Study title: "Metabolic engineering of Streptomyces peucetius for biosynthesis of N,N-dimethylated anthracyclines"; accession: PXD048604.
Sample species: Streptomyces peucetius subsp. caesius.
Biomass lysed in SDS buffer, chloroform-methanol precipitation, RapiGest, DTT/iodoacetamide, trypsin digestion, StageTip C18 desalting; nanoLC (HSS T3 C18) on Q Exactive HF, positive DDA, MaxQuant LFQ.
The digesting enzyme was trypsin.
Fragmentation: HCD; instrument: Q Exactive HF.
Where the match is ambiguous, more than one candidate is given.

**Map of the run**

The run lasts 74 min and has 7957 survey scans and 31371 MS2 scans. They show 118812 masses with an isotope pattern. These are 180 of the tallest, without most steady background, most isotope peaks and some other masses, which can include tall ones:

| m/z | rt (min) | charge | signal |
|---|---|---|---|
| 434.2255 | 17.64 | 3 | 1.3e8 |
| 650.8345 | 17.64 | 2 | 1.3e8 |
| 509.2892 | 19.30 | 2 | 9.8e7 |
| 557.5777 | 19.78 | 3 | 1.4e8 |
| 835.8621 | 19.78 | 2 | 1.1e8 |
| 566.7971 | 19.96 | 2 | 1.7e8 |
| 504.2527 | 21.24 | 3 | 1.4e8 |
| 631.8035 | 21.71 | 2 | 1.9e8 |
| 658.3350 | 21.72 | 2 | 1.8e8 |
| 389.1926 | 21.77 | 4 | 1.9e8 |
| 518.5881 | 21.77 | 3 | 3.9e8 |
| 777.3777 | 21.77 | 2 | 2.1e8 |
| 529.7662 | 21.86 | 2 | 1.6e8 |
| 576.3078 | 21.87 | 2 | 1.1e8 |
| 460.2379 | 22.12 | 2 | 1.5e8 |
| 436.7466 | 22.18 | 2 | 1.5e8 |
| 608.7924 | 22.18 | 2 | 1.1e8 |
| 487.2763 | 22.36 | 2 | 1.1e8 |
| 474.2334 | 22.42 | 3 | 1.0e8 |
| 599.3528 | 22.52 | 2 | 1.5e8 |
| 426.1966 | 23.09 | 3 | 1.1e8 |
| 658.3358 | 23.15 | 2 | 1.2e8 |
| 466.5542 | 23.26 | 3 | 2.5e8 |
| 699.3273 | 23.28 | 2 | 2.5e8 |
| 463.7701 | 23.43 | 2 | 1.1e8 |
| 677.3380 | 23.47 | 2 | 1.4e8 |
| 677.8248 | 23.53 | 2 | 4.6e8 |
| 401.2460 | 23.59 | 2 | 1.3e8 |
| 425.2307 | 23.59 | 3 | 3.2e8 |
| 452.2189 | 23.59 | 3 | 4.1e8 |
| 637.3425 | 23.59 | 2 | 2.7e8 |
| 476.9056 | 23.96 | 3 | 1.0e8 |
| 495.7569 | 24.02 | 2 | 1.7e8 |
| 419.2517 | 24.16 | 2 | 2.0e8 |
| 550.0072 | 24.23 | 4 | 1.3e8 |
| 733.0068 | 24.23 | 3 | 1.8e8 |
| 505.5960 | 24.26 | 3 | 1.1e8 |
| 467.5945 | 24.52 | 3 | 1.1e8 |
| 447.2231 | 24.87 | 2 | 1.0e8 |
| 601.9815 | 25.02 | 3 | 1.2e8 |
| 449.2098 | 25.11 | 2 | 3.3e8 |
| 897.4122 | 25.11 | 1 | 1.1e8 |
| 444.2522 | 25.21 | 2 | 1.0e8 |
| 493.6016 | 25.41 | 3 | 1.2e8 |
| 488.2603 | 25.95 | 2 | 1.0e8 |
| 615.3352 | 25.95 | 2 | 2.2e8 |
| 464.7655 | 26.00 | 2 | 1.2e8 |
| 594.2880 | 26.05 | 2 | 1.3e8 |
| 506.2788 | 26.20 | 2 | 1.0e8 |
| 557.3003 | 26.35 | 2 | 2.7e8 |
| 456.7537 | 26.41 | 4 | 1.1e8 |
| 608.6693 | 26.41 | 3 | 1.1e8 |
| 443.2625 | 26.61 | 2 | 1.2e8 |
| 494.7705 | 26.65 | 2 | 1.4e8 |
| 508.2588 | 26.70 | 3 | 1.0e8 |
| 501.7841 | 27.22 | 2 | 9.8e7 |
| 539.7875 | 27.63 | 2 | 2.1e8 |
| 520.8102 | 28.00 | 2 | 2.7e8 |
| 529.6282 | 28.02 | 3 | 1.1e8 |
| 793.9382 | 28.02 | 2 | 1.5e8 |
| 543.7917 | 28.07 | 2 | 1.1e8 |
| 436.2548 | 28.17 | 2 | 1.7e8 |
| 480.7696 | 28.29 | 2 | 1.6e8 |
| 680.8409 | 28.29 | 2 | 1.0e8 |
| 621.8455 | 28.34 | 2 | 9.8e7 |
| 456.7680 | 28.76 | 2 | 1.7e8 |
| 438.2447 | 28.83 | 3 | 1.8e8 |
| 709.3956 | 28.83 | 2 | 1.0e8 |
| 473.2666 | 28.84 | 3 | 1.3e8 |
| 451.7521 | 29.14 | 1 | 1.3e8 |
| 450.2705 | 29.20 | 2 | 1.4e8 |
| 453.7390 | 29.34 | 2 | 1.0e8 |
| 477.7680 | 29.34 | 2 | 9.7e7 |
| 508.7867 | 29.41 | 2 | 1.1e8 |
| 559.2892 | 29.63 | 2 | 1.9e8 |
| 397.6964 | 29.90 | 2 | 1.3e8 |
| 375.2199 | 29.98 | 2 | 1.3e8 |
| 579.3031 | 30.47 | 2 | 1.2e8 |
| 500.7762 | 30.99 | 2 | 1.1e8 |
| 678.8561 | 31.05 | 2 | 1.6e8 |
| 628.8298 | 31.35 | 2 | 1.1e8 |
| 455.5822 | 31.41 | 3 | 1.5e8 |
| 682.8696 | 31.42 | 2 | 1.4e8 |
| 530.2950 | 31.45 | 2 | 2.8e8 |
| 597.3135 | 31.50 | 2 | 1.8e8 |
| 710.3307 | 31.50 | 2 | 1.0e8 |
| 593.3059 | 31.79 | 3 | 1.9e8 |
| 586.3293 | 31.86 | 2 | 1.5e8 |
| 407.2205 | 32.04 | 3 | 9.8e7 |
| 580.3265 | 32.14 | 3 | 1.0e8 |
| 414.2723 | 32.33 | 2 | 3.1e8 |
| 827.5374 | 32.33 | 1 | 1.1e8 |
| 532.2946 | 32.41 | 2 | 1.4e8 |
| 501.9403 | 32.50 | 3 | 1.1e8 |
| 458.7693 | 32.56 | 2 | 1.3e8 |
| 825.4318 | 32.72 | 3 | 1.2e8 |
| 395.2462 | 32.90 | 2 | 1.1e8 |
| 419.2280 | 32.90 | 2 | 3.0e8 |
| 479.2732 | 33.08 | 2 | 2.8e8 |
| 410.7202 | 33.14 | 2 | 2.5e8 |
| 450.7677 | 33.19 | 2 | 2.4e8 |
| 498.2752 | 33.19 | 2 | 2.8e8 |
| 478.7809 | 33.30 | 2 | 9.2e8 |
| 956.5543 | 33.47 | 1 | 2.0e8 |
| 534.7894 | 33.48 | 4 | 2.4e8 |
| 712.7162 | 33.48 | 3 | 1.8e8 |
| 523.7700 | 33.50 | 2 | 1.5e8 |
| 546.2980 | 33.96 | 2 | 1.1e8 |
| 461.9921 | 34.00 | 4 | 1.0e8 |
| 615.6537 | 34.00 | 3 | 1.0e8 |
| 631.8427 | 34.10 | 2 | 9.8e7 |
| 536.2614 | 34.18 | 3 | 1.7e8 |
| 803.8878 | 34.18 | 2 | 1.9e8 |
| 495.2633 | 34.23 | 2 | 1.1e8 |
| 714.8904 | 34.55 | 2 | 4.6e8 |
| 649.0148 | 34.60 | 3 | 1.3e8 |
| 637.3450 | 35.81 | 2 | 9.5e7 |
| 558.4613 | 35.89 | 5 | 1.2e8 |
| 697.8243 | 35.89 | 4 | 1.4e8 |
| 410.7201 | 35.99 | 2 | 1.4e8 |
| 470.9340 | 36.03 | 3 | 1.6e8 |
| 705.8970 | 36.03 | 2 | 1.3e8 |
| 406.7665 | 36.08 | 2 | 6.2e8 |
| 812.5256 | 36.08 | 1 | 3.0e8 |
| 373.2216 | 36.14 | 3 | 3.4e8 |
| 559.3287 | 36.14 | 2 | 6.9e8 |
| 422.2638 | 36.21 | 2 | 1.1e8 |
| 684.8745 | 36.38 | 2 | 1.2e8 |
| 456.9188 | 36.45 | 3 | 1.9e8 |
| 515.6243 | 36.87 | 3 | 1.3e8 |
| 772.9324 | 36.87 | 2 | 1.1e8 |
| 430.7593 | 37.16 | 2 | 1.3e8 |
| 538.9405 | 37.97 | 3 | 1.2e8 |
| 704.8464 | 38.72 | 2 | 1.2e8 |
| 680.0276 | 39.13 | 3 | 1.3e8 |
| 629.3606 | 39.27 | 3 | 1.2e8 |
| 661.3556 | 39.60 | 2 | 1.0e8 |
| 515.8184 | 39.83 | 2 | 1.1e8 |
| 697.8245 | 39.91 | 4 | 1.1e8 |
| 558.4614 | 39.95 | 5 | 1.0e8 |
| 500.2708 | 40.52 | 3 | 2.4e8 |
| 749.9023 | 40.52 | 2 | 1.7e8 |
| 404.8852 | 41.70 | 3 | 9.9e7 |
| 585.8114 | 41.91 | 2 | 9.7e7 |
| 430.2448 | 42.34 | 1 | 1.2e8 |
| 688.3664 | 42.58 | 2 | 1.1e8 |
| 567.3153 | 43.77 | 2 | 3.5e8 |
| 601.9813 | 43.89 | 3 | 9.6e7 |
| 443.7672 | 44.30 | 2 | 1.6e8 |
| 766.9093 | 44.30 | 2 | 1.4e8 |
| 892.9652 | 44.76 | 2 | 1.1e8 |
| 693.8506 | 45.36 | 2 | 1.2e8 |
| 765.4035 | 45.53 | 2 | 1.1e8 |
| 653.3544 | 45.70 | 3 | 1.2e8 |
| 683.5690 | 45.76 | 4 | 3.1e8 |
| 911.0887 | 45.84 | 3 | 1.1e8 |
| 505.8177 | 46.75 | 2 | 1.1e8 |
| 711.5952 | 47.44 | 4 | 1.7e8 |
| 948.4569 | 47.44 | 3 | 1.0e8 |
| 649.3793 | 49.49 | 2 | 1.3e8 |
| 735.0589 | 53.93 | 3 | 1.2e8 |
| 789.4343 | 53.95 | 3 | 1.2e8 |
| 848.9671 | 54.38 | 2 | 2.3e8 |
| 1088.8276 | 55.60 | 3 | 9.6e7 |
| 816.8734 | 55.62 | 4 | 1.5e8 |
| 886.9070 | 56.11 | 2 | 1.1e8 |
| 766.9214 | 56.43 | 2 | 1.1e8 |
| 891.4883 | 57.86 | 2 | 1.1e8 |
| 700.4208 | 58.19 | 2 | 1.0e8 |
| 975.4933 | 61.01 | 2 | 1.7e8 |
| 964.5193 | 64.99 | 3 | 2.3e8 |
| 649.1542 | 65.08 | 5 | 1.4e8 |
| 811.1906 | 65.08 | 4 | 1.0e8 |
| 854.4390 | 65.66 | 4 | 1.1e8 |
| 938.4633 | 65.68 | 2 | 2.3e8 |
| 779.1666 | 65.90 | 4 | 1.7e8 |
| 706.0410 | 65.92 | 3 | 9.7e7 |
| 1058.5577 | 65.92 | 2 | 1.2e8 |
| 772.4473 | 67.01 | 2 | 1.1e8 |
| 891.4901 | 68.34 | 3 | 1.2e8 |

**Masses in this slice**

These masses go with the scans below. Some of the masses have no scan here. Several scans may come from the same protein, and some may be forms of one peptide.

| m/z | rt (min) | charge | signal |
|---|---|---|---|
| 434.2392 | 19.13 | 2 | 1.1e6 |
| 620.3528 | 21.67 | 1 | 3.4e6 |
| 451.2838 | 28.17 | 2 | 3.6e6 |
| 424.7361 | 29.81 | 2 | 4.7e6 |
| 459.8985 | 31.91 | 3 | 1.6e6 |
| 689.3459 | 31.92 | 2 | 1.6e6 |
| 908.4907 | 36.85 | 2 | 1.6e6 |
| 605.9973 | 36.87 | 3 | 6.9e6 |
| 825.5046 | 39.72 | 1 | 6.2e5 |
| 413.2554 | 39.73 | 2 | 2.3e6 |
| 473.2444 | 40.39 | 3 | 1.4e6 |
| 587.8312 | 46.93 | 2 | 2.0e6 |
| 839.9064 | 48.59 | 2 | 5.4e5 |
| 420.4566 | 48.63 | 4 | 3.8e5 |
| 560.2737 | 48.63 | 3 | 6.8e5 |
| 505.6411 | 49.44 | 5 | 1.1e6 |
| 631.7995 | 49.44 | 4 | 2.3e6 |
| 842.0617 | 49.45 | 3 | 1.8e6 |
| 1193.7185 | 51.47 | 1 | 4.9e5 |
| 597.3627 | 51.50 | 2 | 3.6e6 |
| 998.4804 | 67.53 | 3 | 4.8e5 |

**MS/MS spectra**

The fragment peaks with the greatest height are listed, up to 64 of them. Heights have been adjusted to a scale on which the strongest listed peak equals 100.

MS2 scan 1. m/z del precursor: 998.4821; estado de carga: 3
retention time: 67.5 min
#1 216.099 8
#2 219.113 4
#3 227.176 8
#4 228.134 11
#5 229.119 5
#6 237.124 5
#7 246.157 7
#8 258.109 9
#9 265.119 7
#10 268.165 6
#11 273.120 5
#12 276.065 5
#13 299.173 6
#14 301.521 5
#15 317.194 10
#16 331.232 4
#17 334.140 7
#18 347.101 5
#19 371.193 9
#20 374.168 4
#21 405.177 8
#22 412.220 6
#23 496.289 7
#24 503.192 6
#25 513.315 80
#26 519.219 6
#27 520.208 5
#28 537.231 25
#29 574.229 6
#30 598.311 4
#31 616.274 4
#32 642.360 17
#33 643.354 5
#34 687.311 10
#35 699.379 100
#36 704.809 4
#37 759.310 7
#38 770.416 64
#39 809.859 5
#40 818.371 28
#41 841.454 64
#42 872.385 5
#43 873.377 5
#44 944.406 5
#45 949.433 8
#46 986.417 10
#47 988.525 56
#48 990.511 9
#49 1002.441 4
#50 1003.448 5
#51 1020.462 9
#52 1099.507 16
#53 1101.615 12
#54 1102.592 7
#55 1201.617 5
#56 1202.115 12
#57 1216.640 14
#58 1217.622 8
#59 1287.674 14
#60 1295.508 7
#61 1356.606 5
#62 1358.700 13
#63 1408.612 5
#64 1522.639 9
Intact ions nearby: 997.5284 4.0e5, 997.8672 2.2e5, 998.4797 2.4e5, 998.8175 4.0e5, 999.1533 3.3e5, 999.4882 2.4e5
Proposed peptide: YTSANPDSLAC[Carbamidomethyl]DLNLAADLFAAGEPVAAR
Confidence: confident
Ion assignments: {"219.113": "internal FA", "228.134": "internal LN", "229.119": "internal DL", "237.124": "a2", "246.157": "y2", "258.109": "internal AAD", "265.119": "b2", "268.165": "internal PVA", "273.120": "internal SAN", "276.065": "internal C[Carbamidomethyl]D", "299.173": "internal NLA", "317.194": "y3", "334.140": "b3-H2O", "347.101": "internal AC[Carbamidomethyl]D", "371.193": "internal LAAD", "374.168": "internal TSAN", "405.177": "b4-H2O", "412.220": "y9-H2O++", "496.289": "y5-NH3", "503.192": "internal C[Carbamidomethyl]DLN", "513.315": "y5", "519.219": "b5-H2O", "520.208": "b5-NH3", "537.231": "b5", "616.274": "b6-H2O", "642.360": "y6", "699.379": "y7", "770.416": "y8", "841.454": "y9", "949.433": "b9", "988.525": "y10", "1003.448": "b10-NH3", "1020.462": "b10", "1101.615": "y11", "1216.640": "y12", "1287.674": "y13", "1295.508": "b12", "1358.700": "y14", "1408.612": "b13", "1522.639": "b14"}

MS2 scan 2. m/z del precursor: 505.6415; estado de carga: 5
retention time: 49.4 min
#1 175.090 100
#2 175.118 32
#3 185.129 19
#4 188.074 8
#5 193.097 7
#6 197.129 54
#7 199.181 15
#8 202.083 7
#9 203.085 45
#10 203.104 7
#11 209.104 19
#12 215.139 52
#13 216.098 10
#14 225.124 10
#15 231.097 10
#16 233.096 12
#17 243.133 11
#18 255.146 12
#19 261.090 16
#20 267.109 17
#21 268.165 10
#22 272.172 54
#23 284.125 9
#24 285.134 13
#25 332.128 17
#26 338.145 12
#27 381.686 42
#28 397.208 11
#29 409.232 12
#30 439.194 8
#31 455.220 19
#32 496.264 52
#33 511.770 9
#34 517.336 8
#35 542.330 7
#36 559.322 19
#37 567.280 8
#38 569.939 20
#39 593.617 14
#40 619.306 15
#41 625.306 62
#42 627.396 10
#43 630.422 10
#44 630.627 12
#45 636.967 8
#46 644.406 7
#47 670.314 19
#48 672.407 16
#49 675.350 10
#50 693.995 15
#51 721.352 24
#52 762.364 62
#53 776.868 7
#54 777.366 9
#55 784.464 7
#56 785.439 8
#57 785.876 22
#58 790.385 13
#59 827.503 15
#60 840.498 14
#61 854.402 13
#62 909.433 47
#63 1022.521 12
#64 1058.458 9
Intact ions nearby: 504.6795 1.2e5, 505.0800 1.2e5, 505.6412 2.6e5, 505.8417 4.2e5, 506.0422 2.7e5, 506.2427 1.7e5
Proposed peptide: AMELATEAHEGFSQIFHESHPR
Confidence: confident
Ion assignments: {"175.090": "a2", "175.118": "y1", "185.129": "internal LA", "203.085": "b2", "203.104": "internal TE-CO", "209.104": "internal AH", "215.139": "internal EL-CO", "216.098": "internal SQ", "225.124": "internal EL-H2O", "231.097": "internal TE", "233.096": "internal ME-CO", "243.133": "internal EL", "255.146": "y2-NH3", "261.090": "internal ME", "267.109": "internal HE", "272.172": "y2", "285.134": "internal FH", "332.128": "b3", "338.145": "internal EAH", "381.686": "y6++", "409.232": "y3", "439.194": "internal TEAH", "455.220": "y7++", "496.264": "y4", "567.280": "y9-NH3++", "569.939": "y14+++", "593.617": "y15+++", "619.306": "y10++", "625.306": "y5", "670.314": "y17+++", "693.995": "y18+++", "721.352": "y12++", "762.364": "y6", "776.868": "y13-H2O++", "777.366": "y13-NH3++", "785.876": "y13++", "854.402": "y14++", "909.433": "y7", "1022.521": "y8"}

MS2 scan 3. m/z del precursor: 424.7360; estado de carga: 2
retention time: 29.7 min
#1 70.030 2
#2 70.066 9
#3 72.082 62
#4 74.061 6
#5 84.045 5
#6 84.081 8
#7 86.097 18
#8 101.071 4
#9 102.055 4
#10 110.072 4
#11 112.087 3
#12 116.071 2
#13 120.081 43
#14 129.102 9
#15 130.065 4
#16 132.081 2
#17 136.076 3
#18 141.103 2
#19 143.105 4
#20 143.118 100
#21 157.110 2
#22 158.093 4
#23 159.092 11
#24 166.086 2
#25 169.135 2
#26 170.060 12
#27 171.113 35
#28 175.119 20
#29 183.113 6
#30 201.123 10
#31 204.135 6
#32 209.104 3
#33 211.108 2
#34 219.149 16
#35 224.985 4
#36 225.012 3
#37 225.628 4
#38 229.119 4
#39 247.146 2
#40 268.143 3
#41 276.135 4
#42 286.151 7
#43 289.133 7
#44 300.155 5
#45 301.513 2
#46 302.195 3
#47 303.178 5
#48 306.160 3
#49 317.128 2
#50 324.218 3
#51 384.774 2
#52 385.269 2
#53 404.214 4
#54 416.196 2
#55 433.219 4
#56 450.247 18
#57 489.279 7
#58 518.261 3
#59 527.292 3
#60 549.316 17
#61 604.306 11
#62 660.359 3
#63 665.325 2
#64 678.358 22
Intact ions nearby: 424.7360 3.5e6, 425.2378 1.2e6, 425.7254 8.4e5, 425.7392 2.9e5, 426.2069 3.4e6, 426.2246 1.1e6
Proposed peptide: AVEVFQR
Confidence: confident
Ion assignments: {"72.082": "immonium V", "84.045": "immonium E-H2O", "101.071": "immonium Q", "102.055": "immonium E", "112.087": "immonium R-NH3", "120.081": "immonium F", "143.118": "a2", "157.110": "y1-H2O", "158.093": "y1-NH3", "171.113": "b2", "175.119": "y1", "201.123": "internal VE-CO", "211.108": "internal VE-H2O", "219.149": "internal VF-CO", "229.119": "internal VE", "247.146": "internal VF", "276.135": "internal FQ", "286.151": "y2-NH3", "300.155": "b3", "303.178": "y2", "433.219": "y3-NH3", "450.247": "y3", "549.316": "y4", "678.358": "y5"}

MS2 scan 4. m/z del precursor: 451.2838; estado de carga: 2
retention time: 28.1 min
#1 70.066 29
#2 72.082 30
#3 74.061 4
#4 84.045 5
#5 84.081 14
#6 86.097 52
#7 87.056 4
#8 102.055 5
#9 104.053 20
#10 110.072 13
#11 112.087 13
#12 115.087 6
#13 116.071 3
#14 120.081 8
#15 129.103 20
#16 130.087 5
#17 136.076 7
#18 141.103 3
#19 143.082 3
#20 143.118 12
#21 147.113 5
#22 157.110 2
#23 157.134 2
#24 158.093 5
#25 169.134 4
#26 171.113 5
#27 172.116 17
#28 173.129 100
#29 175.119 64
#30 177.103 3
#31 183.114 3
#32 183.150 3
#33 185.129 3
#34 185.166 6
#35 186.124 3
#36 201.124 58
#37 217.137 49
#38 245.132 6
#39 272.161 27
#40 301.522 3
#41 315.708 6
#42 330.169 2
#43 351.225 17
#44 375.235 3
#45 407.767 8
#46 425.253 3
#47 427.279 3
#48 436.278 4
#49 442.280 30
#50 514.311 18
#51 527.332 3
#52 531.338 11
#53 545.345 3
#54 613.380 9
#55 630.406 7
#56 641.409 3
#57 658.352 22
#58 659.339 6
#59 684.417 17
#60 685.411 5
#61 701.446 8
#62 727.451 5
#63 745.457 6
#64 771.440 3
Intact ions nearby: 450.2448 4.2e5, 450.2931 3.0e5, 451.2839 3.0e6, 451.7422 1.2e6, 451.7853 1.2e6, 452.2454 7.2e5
Proposed peptide: SLAVSLRR
Confidence: confident
Ion assignments: {"72.082": "immonium V", "86.097": "immonium L/I", "112.087": "immonium R-NH3", "143.118": "internal AV-CO", "157.110": "y1-H2O", "157.134": "internal LA-CO", "158.093": "y1-NH3", "171.113": "internal AV", "173.129": "a2", "175.119": "y1", "183.114": "b2-H2O", "185.129": "internal LA", "201.124": "b2", "272.161": "b3", "315.708": "y5++", "351.225": "y6++", "407.767": "y7++", "427.279": "y3-NH3", "442.280": "precursor-H2O++", "514.311": "y4-NH3", "531.338": "y4", "613.380": "y5-NH3", "630.406": "y5", "684.417": "y6-NH3", "701.446": "y6", "727.451": "b7"}

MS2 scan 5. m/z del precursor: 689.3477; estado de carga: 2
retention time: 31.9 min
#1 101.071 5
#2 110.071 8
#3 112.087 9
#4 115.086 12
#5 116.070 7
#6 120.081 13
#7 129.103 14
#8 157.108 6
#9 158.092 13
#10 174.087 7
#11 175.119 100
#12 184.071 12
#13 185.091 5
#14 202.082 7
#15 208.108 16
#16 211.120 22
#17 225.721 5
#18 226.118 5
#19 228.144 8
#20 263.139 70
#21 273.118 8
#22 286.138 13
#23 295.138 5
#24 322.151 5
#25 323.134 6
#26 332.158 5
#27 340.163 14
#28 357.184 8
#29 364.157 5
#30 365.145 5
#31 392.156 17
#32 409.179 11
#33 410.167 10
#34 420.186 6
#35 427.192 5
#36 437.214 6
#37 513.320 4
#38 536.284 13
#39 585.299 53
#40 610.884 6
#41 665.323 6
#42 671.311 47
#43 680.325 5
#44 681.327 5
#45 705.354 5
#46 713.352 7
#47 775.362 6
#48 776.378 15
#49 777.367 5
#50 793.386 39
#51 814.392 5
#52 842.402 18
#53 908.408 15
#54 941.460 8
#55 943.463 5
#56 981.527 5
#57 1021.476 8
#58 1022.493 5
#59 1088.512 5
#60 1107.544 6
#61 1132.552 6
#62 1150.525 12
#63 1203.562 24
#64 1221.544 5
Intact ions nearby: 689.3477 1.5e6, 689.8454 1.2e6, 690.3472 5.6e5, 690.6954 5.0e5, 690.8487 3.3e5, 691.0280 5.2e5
Proposed peptide: AREIDQEVFDR
Confidence: probable
Ion assignments: {"101.071": "immonium Q", "112.087": "immonium R-NH3", "120.081": "immonium F", "157.108": "y1-H2O", "158.092": "y1-NH3", "175.119": "y1", "211.120": "b2-NH3", "228.144": "b2", "273.118": "y2-NH3", "340.163": "b3-NH3", "357.184": "b3", "420.186": "y3-NH3", "437.214": "y3", "536.284": "y4", "585.299": "b5", "665.323": "y5", "680.325": "precursor-H2O++", "713.352": "b6", "775.362": "y6-H2O", "793.386": "y6", "842.402": "b7", "908.408": "y7", "941.460": "b8", "1021.476": "y8", "1150.525": "y9", "1203.562": "b10"}

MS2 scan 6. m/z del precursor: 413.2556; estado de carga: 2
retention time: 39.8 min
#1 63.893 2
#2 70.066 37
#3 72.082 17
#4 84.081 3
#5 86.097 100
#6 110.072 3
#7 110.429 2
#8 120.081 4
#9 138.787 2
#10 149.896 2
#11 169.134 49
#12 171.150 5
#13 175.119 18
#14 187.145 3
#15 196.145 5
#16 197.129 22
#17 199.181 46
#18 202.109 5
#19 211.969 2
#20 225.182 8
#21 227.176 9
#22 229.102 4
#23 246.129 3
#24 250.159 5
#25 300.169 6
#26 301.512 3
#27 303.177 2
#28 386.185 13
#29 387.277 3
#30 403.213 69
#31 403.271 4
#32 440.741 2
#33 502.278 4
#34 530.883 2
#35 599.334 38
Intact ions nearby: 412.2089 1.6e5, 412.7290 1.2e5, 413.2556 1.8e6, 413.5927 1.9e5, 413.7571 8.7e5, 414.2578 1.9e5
Proposed peptide: ILPVPMR
Confidence: confident
Ion assignments: {"70.066": "immonium P", "72.082": "immonium V", "86.097": "immonium L/I", "169.134": "internal PV-CO", "175.119": "y1", "197.129": "internal PV", "199.181": "a2", "227.176": "b2", "229.102": "internal PM", "300.169": "y5++", "386.185": "y3-NH3", "403.213": "y3", "502.278": "y4", "599.334": "y5"}

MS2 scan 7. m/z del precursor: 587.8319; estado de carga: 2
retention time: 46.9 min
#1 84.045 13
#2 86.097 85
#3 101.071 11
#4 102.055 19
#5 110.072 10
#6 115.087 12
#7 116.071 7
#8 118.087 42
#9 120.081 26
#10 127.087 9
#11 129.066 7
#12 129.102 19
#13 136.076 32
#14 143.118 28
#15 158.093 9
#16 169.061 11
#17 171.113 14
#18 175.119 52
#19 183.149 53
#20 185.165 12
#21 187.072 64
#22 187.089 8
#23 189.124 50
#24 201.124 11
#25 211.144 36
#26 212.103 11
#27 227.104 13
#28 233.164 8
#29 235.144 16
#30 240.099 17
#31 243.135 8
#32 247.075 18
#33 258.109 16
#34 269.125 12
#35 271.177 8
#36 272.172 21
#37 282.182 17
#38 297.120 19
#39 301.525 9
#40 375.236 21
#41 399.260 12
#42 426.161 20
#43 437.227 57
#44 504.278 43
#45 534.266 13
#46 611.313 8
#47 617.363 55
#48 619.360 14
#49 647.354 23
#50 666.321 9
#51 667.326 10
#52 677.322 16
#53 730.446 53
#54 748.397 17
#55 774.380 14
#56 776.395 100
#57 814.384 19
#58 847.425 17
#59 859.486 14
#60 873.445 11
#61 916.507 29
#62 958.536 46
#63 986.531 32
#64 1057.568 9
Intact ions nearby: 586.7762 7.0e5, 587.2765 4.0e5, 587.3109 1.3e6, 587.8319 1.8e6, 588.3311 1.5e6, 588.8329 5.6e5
Proposed peptide: VYRDLEPLAV
Confidence: probable
Ion assignments: {"84.045": "immonium E-H2O", "86.097": "immonium L/I", "102.055": "immonium E", "118.087": "y1", "136.076": "immonium Y", "171.113": "y2-H2O", "189.124": "y2", "235.144": "a2", "282.182": "internal PLA", "399.260": "y4", "437.227": "b7++", "534.266": "b4", "619.360": "a5", "647.354": "b5", "748.397": "a6", "776.395": "b6", "873.445": "b7", "958.536": "a8", "986.531": "b8", "1057.568": "b9"}
Probably co-isolated: EGAGELLESIR (2+), giving y1 175.119, b2 187.072, b3 258.109, y3 375.236, y4 504.278, y5 617.363, y6 730.446, y7 859.486, y8 916.507

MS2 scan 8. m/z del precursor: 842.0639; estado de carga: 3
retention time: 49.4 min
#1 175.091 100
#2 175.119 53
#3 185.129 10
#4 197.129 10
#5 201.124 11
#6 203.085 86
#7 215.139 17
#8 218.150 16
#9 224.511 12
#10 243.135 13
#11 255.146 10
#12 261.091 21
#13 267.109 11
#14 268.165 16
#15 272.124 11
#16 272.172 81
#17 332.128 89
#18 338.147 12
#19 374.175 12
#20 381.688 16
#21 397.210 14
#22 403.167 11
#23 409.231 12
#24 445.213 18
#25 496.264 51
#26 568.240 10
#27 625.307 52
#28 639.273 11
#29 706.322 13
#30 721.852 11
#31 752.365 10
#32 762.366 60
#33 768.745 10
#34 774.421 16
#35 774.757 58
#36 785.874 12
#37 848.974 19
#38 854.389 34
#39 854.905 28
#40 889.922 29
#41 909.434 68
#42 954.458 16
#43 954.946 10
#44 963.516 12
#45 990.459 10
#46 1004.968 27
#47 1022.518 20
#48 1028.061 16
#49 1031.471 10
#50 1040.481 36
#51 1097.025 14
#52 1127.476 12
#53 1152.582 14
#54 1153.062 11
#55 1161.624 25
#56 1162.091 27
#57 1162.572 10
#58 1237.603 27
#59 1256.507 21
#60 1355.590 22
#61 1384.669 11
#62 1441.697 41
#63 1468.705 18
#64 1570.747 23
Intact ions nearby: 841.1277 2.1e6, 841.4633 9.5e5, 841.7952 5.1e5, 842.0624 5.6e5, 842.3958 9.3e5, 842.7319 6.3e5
Same neutral mass as scan 2, at another charge and at about the same time. Recurring here: scan 2's y3, y4, y5, y6, y6++, y7, y8 and y13++.
Proposed peptide: AMELATEAHEGFSQIFHESHPR
Confidence: confident
Ion assignments: {"175.091": "a2", "175.119": "y1", "185.129": "internal LA", "203.085": "b2", "215.139": "internal EL-CO", "243.135": "internal EL", "255.146": "y2-NH3", "261.091": "internal ME", "267.109": "internal HE", "272.172": "y2", "332.128": "b3", "338.147": "internal EAH", "374.175": "internal MEL", "381.688": "y6++", "409.231": "y3", "445.213": "b4", "496.264": "y4", "625.307": "y5", "762.366": "y6", "785.874": "y13++", "889.922": "y15++", "909.434": "y7", "1004.968": "y17++", "1022.518": "y8", "1031.471": "y18-H2O++", "1040.481": "y18++", "1097.025": "y19++", "1237.603": "y10", "1384.669": "y11", "1441.697": "y12", "1570.747": "y13"}

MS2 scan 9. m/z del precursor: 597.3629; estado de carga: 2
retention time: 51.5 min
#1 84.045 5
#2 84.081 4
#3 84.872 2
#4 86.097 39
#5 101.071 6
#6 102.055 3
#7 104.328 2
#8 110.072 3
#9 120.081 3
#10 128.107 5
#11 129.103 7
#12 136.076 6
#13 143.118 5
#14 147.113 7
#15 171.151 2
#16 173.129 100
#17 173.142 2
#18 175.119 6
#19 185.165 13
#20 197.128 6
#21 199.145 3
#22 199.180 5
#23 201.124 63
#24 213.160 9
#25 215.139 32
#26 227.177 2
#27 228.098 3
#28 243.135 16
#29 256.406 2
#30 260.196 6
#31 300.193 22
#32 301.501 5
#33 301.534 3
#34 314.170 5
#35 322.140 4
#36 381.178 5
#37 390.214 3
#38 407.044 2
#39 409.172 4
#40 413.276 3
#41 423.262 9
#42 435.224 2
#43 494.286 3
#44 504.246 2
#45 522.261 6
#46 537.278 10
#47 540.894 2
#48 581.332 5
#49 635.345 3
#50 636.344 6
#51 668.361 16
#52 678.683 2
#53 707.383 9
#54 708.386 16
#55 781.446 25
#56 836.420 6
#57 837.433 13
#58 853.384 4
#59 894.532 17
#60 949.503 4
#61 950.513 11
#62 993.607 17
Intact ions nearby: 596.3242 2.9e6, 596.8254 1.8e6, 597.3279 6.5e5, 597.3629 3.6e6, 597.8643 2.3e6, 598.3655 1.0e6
Proposed peptide: TVVLLSSAYLK
Confidence: confident
Ion assignments: {"84.081": "immonium K-NH3", "86.097": "immonium L/I", "129.103": "y1-H2O", "136.076": "immonium Y", "147.113": "y1", "171.151": "internal VV-CO", "173.129": "a2", "185.165": "internal VL-CO", "199.145": "internal VV", "199.180": "internal LL-CO", "201.124": "b2", "213.160": "internal VL", "227.177": "internal LL", "260.196": "y2", "300.193": "b3", "322.140": "internal SAY", "409.172": "internal SSAY", "413.276": "b4", "423.262": "y3", "435.224": "internal SAYL", "581.332": "y5", "668.361": "y6", "781.446": "y7", "894.532": "y8", "993.607": "y9"}

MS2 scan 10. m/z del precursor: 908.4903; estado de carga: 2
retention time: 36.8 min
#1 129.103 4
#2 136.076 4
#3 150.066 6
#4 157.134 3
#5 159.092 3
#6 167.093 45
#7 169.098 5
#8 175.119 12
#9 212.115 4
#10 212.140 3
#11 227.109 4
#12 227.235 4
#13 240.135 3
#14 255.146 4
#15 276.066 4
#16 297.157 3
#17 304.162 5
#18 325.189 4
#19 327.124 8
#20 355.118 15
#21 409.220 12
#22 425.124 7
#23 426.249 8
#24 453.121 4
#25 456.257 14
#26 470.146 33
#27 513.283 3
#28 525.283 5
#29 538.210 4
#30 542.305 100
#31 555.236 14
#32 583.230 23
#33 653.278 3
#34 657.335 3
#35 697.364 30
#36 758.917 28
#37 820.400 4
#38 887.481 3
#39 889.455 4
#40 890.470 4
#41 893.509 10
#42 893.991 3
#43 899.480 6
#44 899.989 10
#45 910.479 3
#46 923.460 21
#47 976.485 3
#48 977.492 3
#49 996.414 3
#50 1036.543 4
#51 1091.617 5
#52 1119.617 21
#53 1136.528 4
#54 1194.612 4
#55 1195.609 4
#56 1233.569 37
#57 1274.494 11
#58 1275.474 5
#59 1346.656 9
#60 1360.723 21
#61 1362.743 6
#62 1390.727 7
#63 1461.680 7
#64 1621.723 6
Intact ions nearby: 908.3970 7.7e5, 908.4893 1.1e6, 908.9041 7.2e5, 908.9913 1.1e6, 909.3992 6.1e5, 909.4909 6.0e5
Proposed peptide: ALDRPVQLPEPSSPGPR
Confidence: confident
Ion assignments: {"157.134": "a2", "175.119": "y1", "255.146": "y2-NH3", "325.189": "internal PVQ", "409.220": "y4-NH3", "426.249": "y4", "456.257": "b4", "513.283": "y5", "697.364": "y7", "758.917": "y14++", "899.480": "precursor-H2O++", "899.989": "precursor-H2O++ iso1", "923.460": "y9", "1036.543": "y10", "1091.617": "a10", "1119.617": "b10", "1360.723": "y13", "1362.743": "a13", "1390.727": "b13"}

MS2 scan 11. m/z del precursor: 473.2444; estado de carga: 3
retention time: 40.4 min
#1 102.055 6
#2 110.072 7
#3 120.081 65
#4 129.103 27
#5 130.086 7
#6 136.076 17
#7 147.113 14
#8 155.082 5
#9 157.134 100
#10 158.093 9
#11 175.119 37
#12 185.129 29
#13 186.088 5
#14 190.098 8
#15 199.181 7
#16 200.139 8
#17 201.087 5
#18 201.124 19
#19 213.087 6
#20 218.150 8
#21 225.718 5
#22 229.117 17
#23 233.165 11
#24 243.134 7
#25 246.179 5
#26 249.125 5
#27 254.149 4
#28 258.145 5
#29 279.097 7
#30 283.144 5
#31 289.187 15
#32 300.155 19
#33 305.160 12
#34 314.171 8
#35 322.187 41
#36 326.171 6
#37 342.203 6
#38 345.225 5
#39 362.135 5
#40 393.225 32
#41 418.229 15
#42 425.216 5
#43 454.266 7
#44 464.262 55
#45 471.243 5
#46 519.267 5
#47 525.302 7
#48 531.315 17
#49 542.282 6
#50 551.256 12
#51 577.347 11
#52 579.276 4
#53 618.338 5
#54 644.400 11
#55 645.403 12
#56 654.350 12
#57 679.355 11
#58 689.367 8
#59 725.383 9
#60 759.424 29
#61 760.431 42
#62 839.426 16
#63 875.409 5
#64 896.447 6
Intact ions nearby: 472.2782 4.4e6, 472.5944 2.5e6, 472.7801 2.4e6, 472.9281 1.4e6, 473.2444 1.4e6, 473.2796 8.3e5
Proposed peptide: LFYDTVKGGDFR
Confidence: probable
Ion assignments: {"120.081": "immonium F", "136.076": "immonium Y", "158.093": "y1-NH3", "175.119": "y1", "233.165": "a2", "305.160": "y2-NH3", "322.187": "y2", "551.256": "y5", "579.276": "y10++", "679.355": "y6"}
Probably co-isolated: KPDIAEANIAAFR (3+), giving y3 393.225, b4 454.266, y4 464.262, b5 525.302, y5 577.347, b6 654.350, b7 725.383, b8 839.426

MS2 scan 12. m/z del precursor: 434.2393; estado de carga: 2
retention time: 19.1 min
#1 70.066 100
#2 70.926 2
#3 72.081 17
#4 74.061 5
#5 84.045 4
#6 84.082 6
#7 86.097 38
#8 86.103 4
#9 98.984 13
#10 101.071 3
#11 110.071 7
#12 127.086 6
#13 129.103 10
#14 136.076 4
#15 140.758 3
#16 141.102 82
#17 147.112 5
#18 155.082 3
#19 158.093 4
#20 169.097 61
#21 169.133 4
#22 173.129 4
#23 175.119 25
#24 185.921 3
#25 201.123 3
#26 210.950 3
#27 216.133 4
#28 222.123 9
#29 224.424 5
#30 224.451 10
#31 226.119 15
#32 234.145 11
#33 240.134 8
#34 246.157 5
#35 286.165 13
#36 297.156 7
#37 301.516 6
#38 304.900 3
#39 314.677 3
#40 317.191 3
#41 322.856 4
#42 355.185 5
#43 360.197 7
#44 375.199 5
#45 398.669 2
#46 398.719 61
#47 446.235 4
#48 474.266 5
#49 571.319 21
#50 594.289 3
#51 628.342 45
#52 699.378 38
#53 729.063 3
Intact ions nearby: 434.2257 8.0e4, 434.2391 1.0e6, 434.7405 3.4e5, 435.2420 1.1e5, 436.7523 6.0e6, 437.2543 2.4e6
Proposed peptide: APAGPVAER
Confidence: confident
Ion assignments: {"70.066": "immonium P", "72.081": "immonium V", "84.045": "immonium E-H2O", "127.086": "internal GP-CO", "141.102": "a2", "155.082": "internal GP", "158.093": "y1-NH3", "169.097": "b2", "175.119": "y1", "222.123": "b3-H2O", "226.119": "internal PAG", "240.134": "b3", "286.165": "y5++", "297.156": "b4", "314.677": "y6++", "375.199": "y3", "398.719": "y8++", "474.266": "y4", "571.319": "y5", "628.342": "y6", "699.378": "y7"}

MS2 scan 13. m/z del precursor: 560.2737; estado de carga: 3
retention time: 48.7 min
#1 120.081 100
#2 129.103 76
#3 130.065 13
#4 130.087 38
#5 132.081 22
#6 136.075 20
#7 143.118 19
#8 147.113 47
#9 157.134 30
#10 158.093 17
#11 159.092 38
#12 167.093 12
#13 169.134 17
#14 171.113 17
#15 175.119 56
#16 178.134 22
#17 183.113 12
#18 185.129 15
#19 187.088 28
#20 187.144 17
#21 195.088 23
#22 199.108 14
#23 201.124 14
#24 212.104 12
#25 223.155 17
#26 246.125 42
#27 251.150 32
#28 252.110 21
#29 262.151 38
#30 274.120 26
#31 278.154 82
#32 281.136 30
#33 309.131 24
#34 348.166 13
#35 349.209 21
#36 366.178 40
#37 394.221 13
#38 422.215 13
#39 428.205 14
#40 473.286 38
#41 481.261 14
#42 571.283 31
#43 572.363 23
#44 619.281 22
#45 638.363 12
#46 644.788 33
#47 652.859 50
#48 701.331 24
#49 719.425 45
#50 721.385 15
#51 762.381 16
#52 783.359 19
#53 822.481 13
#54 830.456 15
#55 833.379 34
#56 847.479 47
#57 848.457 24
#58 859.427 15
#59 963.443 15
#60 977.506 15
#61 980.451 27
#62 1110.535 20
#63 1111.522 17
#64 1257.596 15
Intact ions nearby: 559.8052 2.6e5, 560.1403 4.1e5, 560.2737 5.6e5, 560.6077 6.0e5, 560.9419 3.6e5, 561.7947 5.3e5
Proposed peptide: LGGGHFFDALRDDMK
Confidence: confident
Ion assignments: {"120.081": "immonium F", "129.103": "y1-H2O", "130.087": "y1-NH3", "143.118": "a2", "147.113": "y1", "171.113": "b2", "252.110": "internal GGH", "278.154": "y2", "309.131": "internal GGGH", "394.221": "a5", "422.215": "b5", "701.331": "b13++", "783.359": "y14++", "1110.535": "y9", "1257.596": "y10"}

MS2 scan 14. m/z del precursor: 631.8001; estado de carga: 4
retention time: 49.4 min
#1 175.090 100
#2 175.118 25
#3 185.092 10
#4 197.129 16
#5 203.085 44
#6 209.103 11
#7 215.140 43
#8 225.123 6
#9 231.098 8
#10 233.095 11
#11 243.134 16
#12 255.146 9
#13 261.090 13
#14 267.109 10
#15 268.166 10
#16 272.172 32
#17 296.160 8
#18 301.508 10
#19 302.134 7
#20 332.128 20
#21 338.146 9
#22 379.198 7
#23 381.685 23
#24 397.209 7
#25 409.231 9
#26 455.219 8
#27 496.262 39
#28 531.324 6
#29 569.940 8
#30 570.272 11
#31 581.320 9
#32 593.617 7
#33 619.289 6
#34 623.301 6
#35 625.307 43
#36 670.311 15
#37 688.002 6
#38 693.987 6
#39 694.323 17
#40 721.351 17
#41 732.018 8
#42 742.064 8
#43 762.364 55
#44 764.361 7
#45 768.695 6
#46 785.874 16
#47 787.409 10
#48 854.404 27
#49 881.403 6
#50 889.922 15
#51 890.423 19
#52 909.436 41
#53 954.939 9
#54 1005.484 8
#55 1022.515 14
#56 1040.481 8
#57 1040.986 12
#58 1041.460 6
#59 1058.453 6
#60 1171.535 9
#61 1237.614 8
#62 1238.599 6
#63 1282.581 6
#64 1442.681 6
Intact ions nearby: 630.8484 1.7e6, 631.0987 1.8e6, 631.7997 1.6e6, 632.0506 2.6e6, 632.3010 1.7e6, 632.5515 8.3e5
Same neutral mass as scan 2, in a different charge state and at about the same time. The peaks in common include that scan's y8, y12++, y13++, y14++, y14+++, y15+++, y17+++ and y18+++.
Proposed peptide: AMELATEAHEGFSQIFHESHPR
Confidence: confident
Ion assignments: {"175.090": "a2", "175.118": "y1", "203.085": "b2", "209.103": "y5+++", "215.140": "internal EL-CO", "225.123": "internal EL-H2O", "231.098": "internal TE", "233.095": "internal ME-CO", "243.134": "internal EL", "255.146": "y2-NH3", "261.090": "internal ME", "267.109": "internal HE", "272.172": "y2", "302.134": "internal ATE", "332.128": "b3", "338.146": "internal EAH", "381.685": "y6++", "409.231": "y3", "455.219": "y7++", "496.262": "y4", "569.940": "y14+++", "570.272": "y14+++ iso1", "593.617": "y15+++", "625.307": "y5", "670.311": "y17+++", "693.987": "y18+++", "721.351": "y12++", "762.364": "y6", "785.874": "y13++", "854.404": "y14++", "881.403": "y15-NH3++", "889.922": "y15++", "890.423": "y15++ iso1", "909.436": "y7", "1005.484": "y8-NH3", "1022.515": "y8", "1040.481": "y18++", "1040.986": "y18++ iso1", "1237.614": "y10"}

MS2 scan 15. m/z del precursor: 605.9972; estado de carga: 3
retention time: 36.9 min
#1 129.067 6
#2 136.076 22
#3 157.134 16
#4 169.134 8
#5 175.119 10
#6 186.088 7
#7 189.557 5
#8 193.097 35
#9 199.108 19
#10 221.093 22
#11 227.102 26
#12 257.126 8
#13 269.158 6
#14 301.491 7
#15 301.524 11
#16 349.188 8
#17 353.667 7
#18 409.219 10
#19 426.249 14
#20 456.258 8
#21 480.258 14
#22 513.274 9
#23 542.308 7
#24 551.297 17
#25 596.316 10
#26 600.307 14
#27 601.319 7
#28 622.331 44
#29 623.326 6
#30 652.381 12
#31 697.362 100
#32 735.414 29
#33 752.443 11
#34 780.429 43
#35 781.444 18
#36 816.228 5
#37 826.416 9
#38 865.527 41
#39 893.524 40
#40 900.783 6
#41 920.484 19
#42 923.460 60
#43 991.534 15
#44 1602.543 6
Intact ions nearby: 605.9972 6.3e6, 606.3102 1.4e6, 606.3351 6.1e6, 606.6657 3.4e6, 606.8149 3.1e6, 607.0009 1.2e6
The same neutral mass as scan 10, in a different charge state and at about the same time. The peaks in common include that scan's b4, y1, y4, y5, y7 and y9.
Proposed peptide: ALDRPVQLPEPSSPGPR
Confidence: confident
Ion assignments: {"157.134": "a2", "175.119": "y1", "199.108": "internal PE-CO", "227.102": "internal PE", "349.188": "y7++", "409.219": "y4-NH3", "426.249": "y4", "456.258": "b4", "513.274": "y5", "551.297": "b10-H2O++", "600.307": "y6", "623.326": "y12-H2O++", "652.381": "b6", "697.362": "y7", "752.443": "a7", "780.429": "b7", "826.416": "y8", "865.527": "a8", "893.524": "b8", "923.460": "y9"}

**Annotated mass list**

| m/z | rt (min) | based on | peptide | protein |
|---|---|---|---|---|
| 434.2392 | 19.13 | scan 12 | APAGPVAER | Fumarate reductase/succinate dehydrogenase flavoprotein subunit (A0ABY6IG16) |
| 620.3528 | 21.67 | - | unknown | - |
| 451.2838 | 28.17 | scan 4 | SLAVSLRR | fxsT |
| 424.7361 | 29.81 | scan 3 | AVEVFQR | fxsT |
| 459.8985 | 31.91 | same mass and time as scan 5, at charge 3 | AREIDQEVFDR | fxsT |
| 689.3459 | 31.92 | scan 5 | AREIDQEVFDR | fxsT |
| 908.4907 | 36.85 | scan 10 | ALDRPVQLPEPSSPGPR | fxsT |
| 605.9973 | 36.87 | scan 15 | ALDRPVQLPEPSSPGPR | fxsT |
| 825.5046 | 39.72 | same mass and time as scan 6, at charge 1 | ILPVPMR | fxsT |
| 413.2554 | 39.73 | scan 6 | ILPVPMR | fxsT |
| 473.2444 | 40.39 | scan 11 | LFYDTVKGGDFR | Fumarate reductase/succinate dehydrogenase flavoprotein subunit (A0ABY6IG16) |
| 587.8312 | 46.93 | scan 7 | VYRDLEPLAV | fxsT |
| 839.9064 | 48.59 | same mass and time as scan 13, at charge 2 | LGGGHFFDALRDDMK | fxsT |
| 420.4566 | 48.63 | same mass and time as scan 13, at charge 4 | LGGGHFFDALRDDMK | fxsT |
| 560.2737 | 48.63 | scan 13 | LGGGHFFDALRDDMK | fxsT |
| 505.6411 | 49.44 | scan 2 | AMELATEAHEGFSQIFHESHPR | fxsT |
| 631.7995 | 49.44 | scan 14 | AMELATEAHEGFSQIFHESHPR | fxsT |
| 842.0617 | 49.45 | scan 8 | AMELATEAHEGFSQIFHESHPR | fxsT |
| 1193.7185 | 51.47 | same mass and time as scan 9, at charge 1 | TVVLLSSAYLK | fxsT |
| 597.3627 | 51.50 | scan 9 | TVVLLSSAYLK | fxsT |
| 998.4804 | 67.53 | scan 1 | YTSANPDSLAC[Carbamidomethyl]DLNLAADLFAAGEPVAAR | fxsT |

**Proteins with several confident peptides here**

- Scans 1, 2, 3, 4, 5, 6, 7, 8, 9, 10, 13, 14 and 15: 10 peptides of FxSxx-COOH system tetratricopeptide repeat protein (fxsT, A0ABY6I2X8). These scans cover residues 148-162, 223-229, 391-401, 405-411, 461-477, 979-1000, 1021-1031, 1091-1098, 1120-1148 and 1304-1313 of its 1313 residues.
- Scans 11 and 12: 2 peptides of Fumarate reductase/succinate dehydrogenase flavoprotein subunit (OGH68_33750, A0ABY6IG16). These scans cover residues 17-25 and 106-117 of its 647 residues.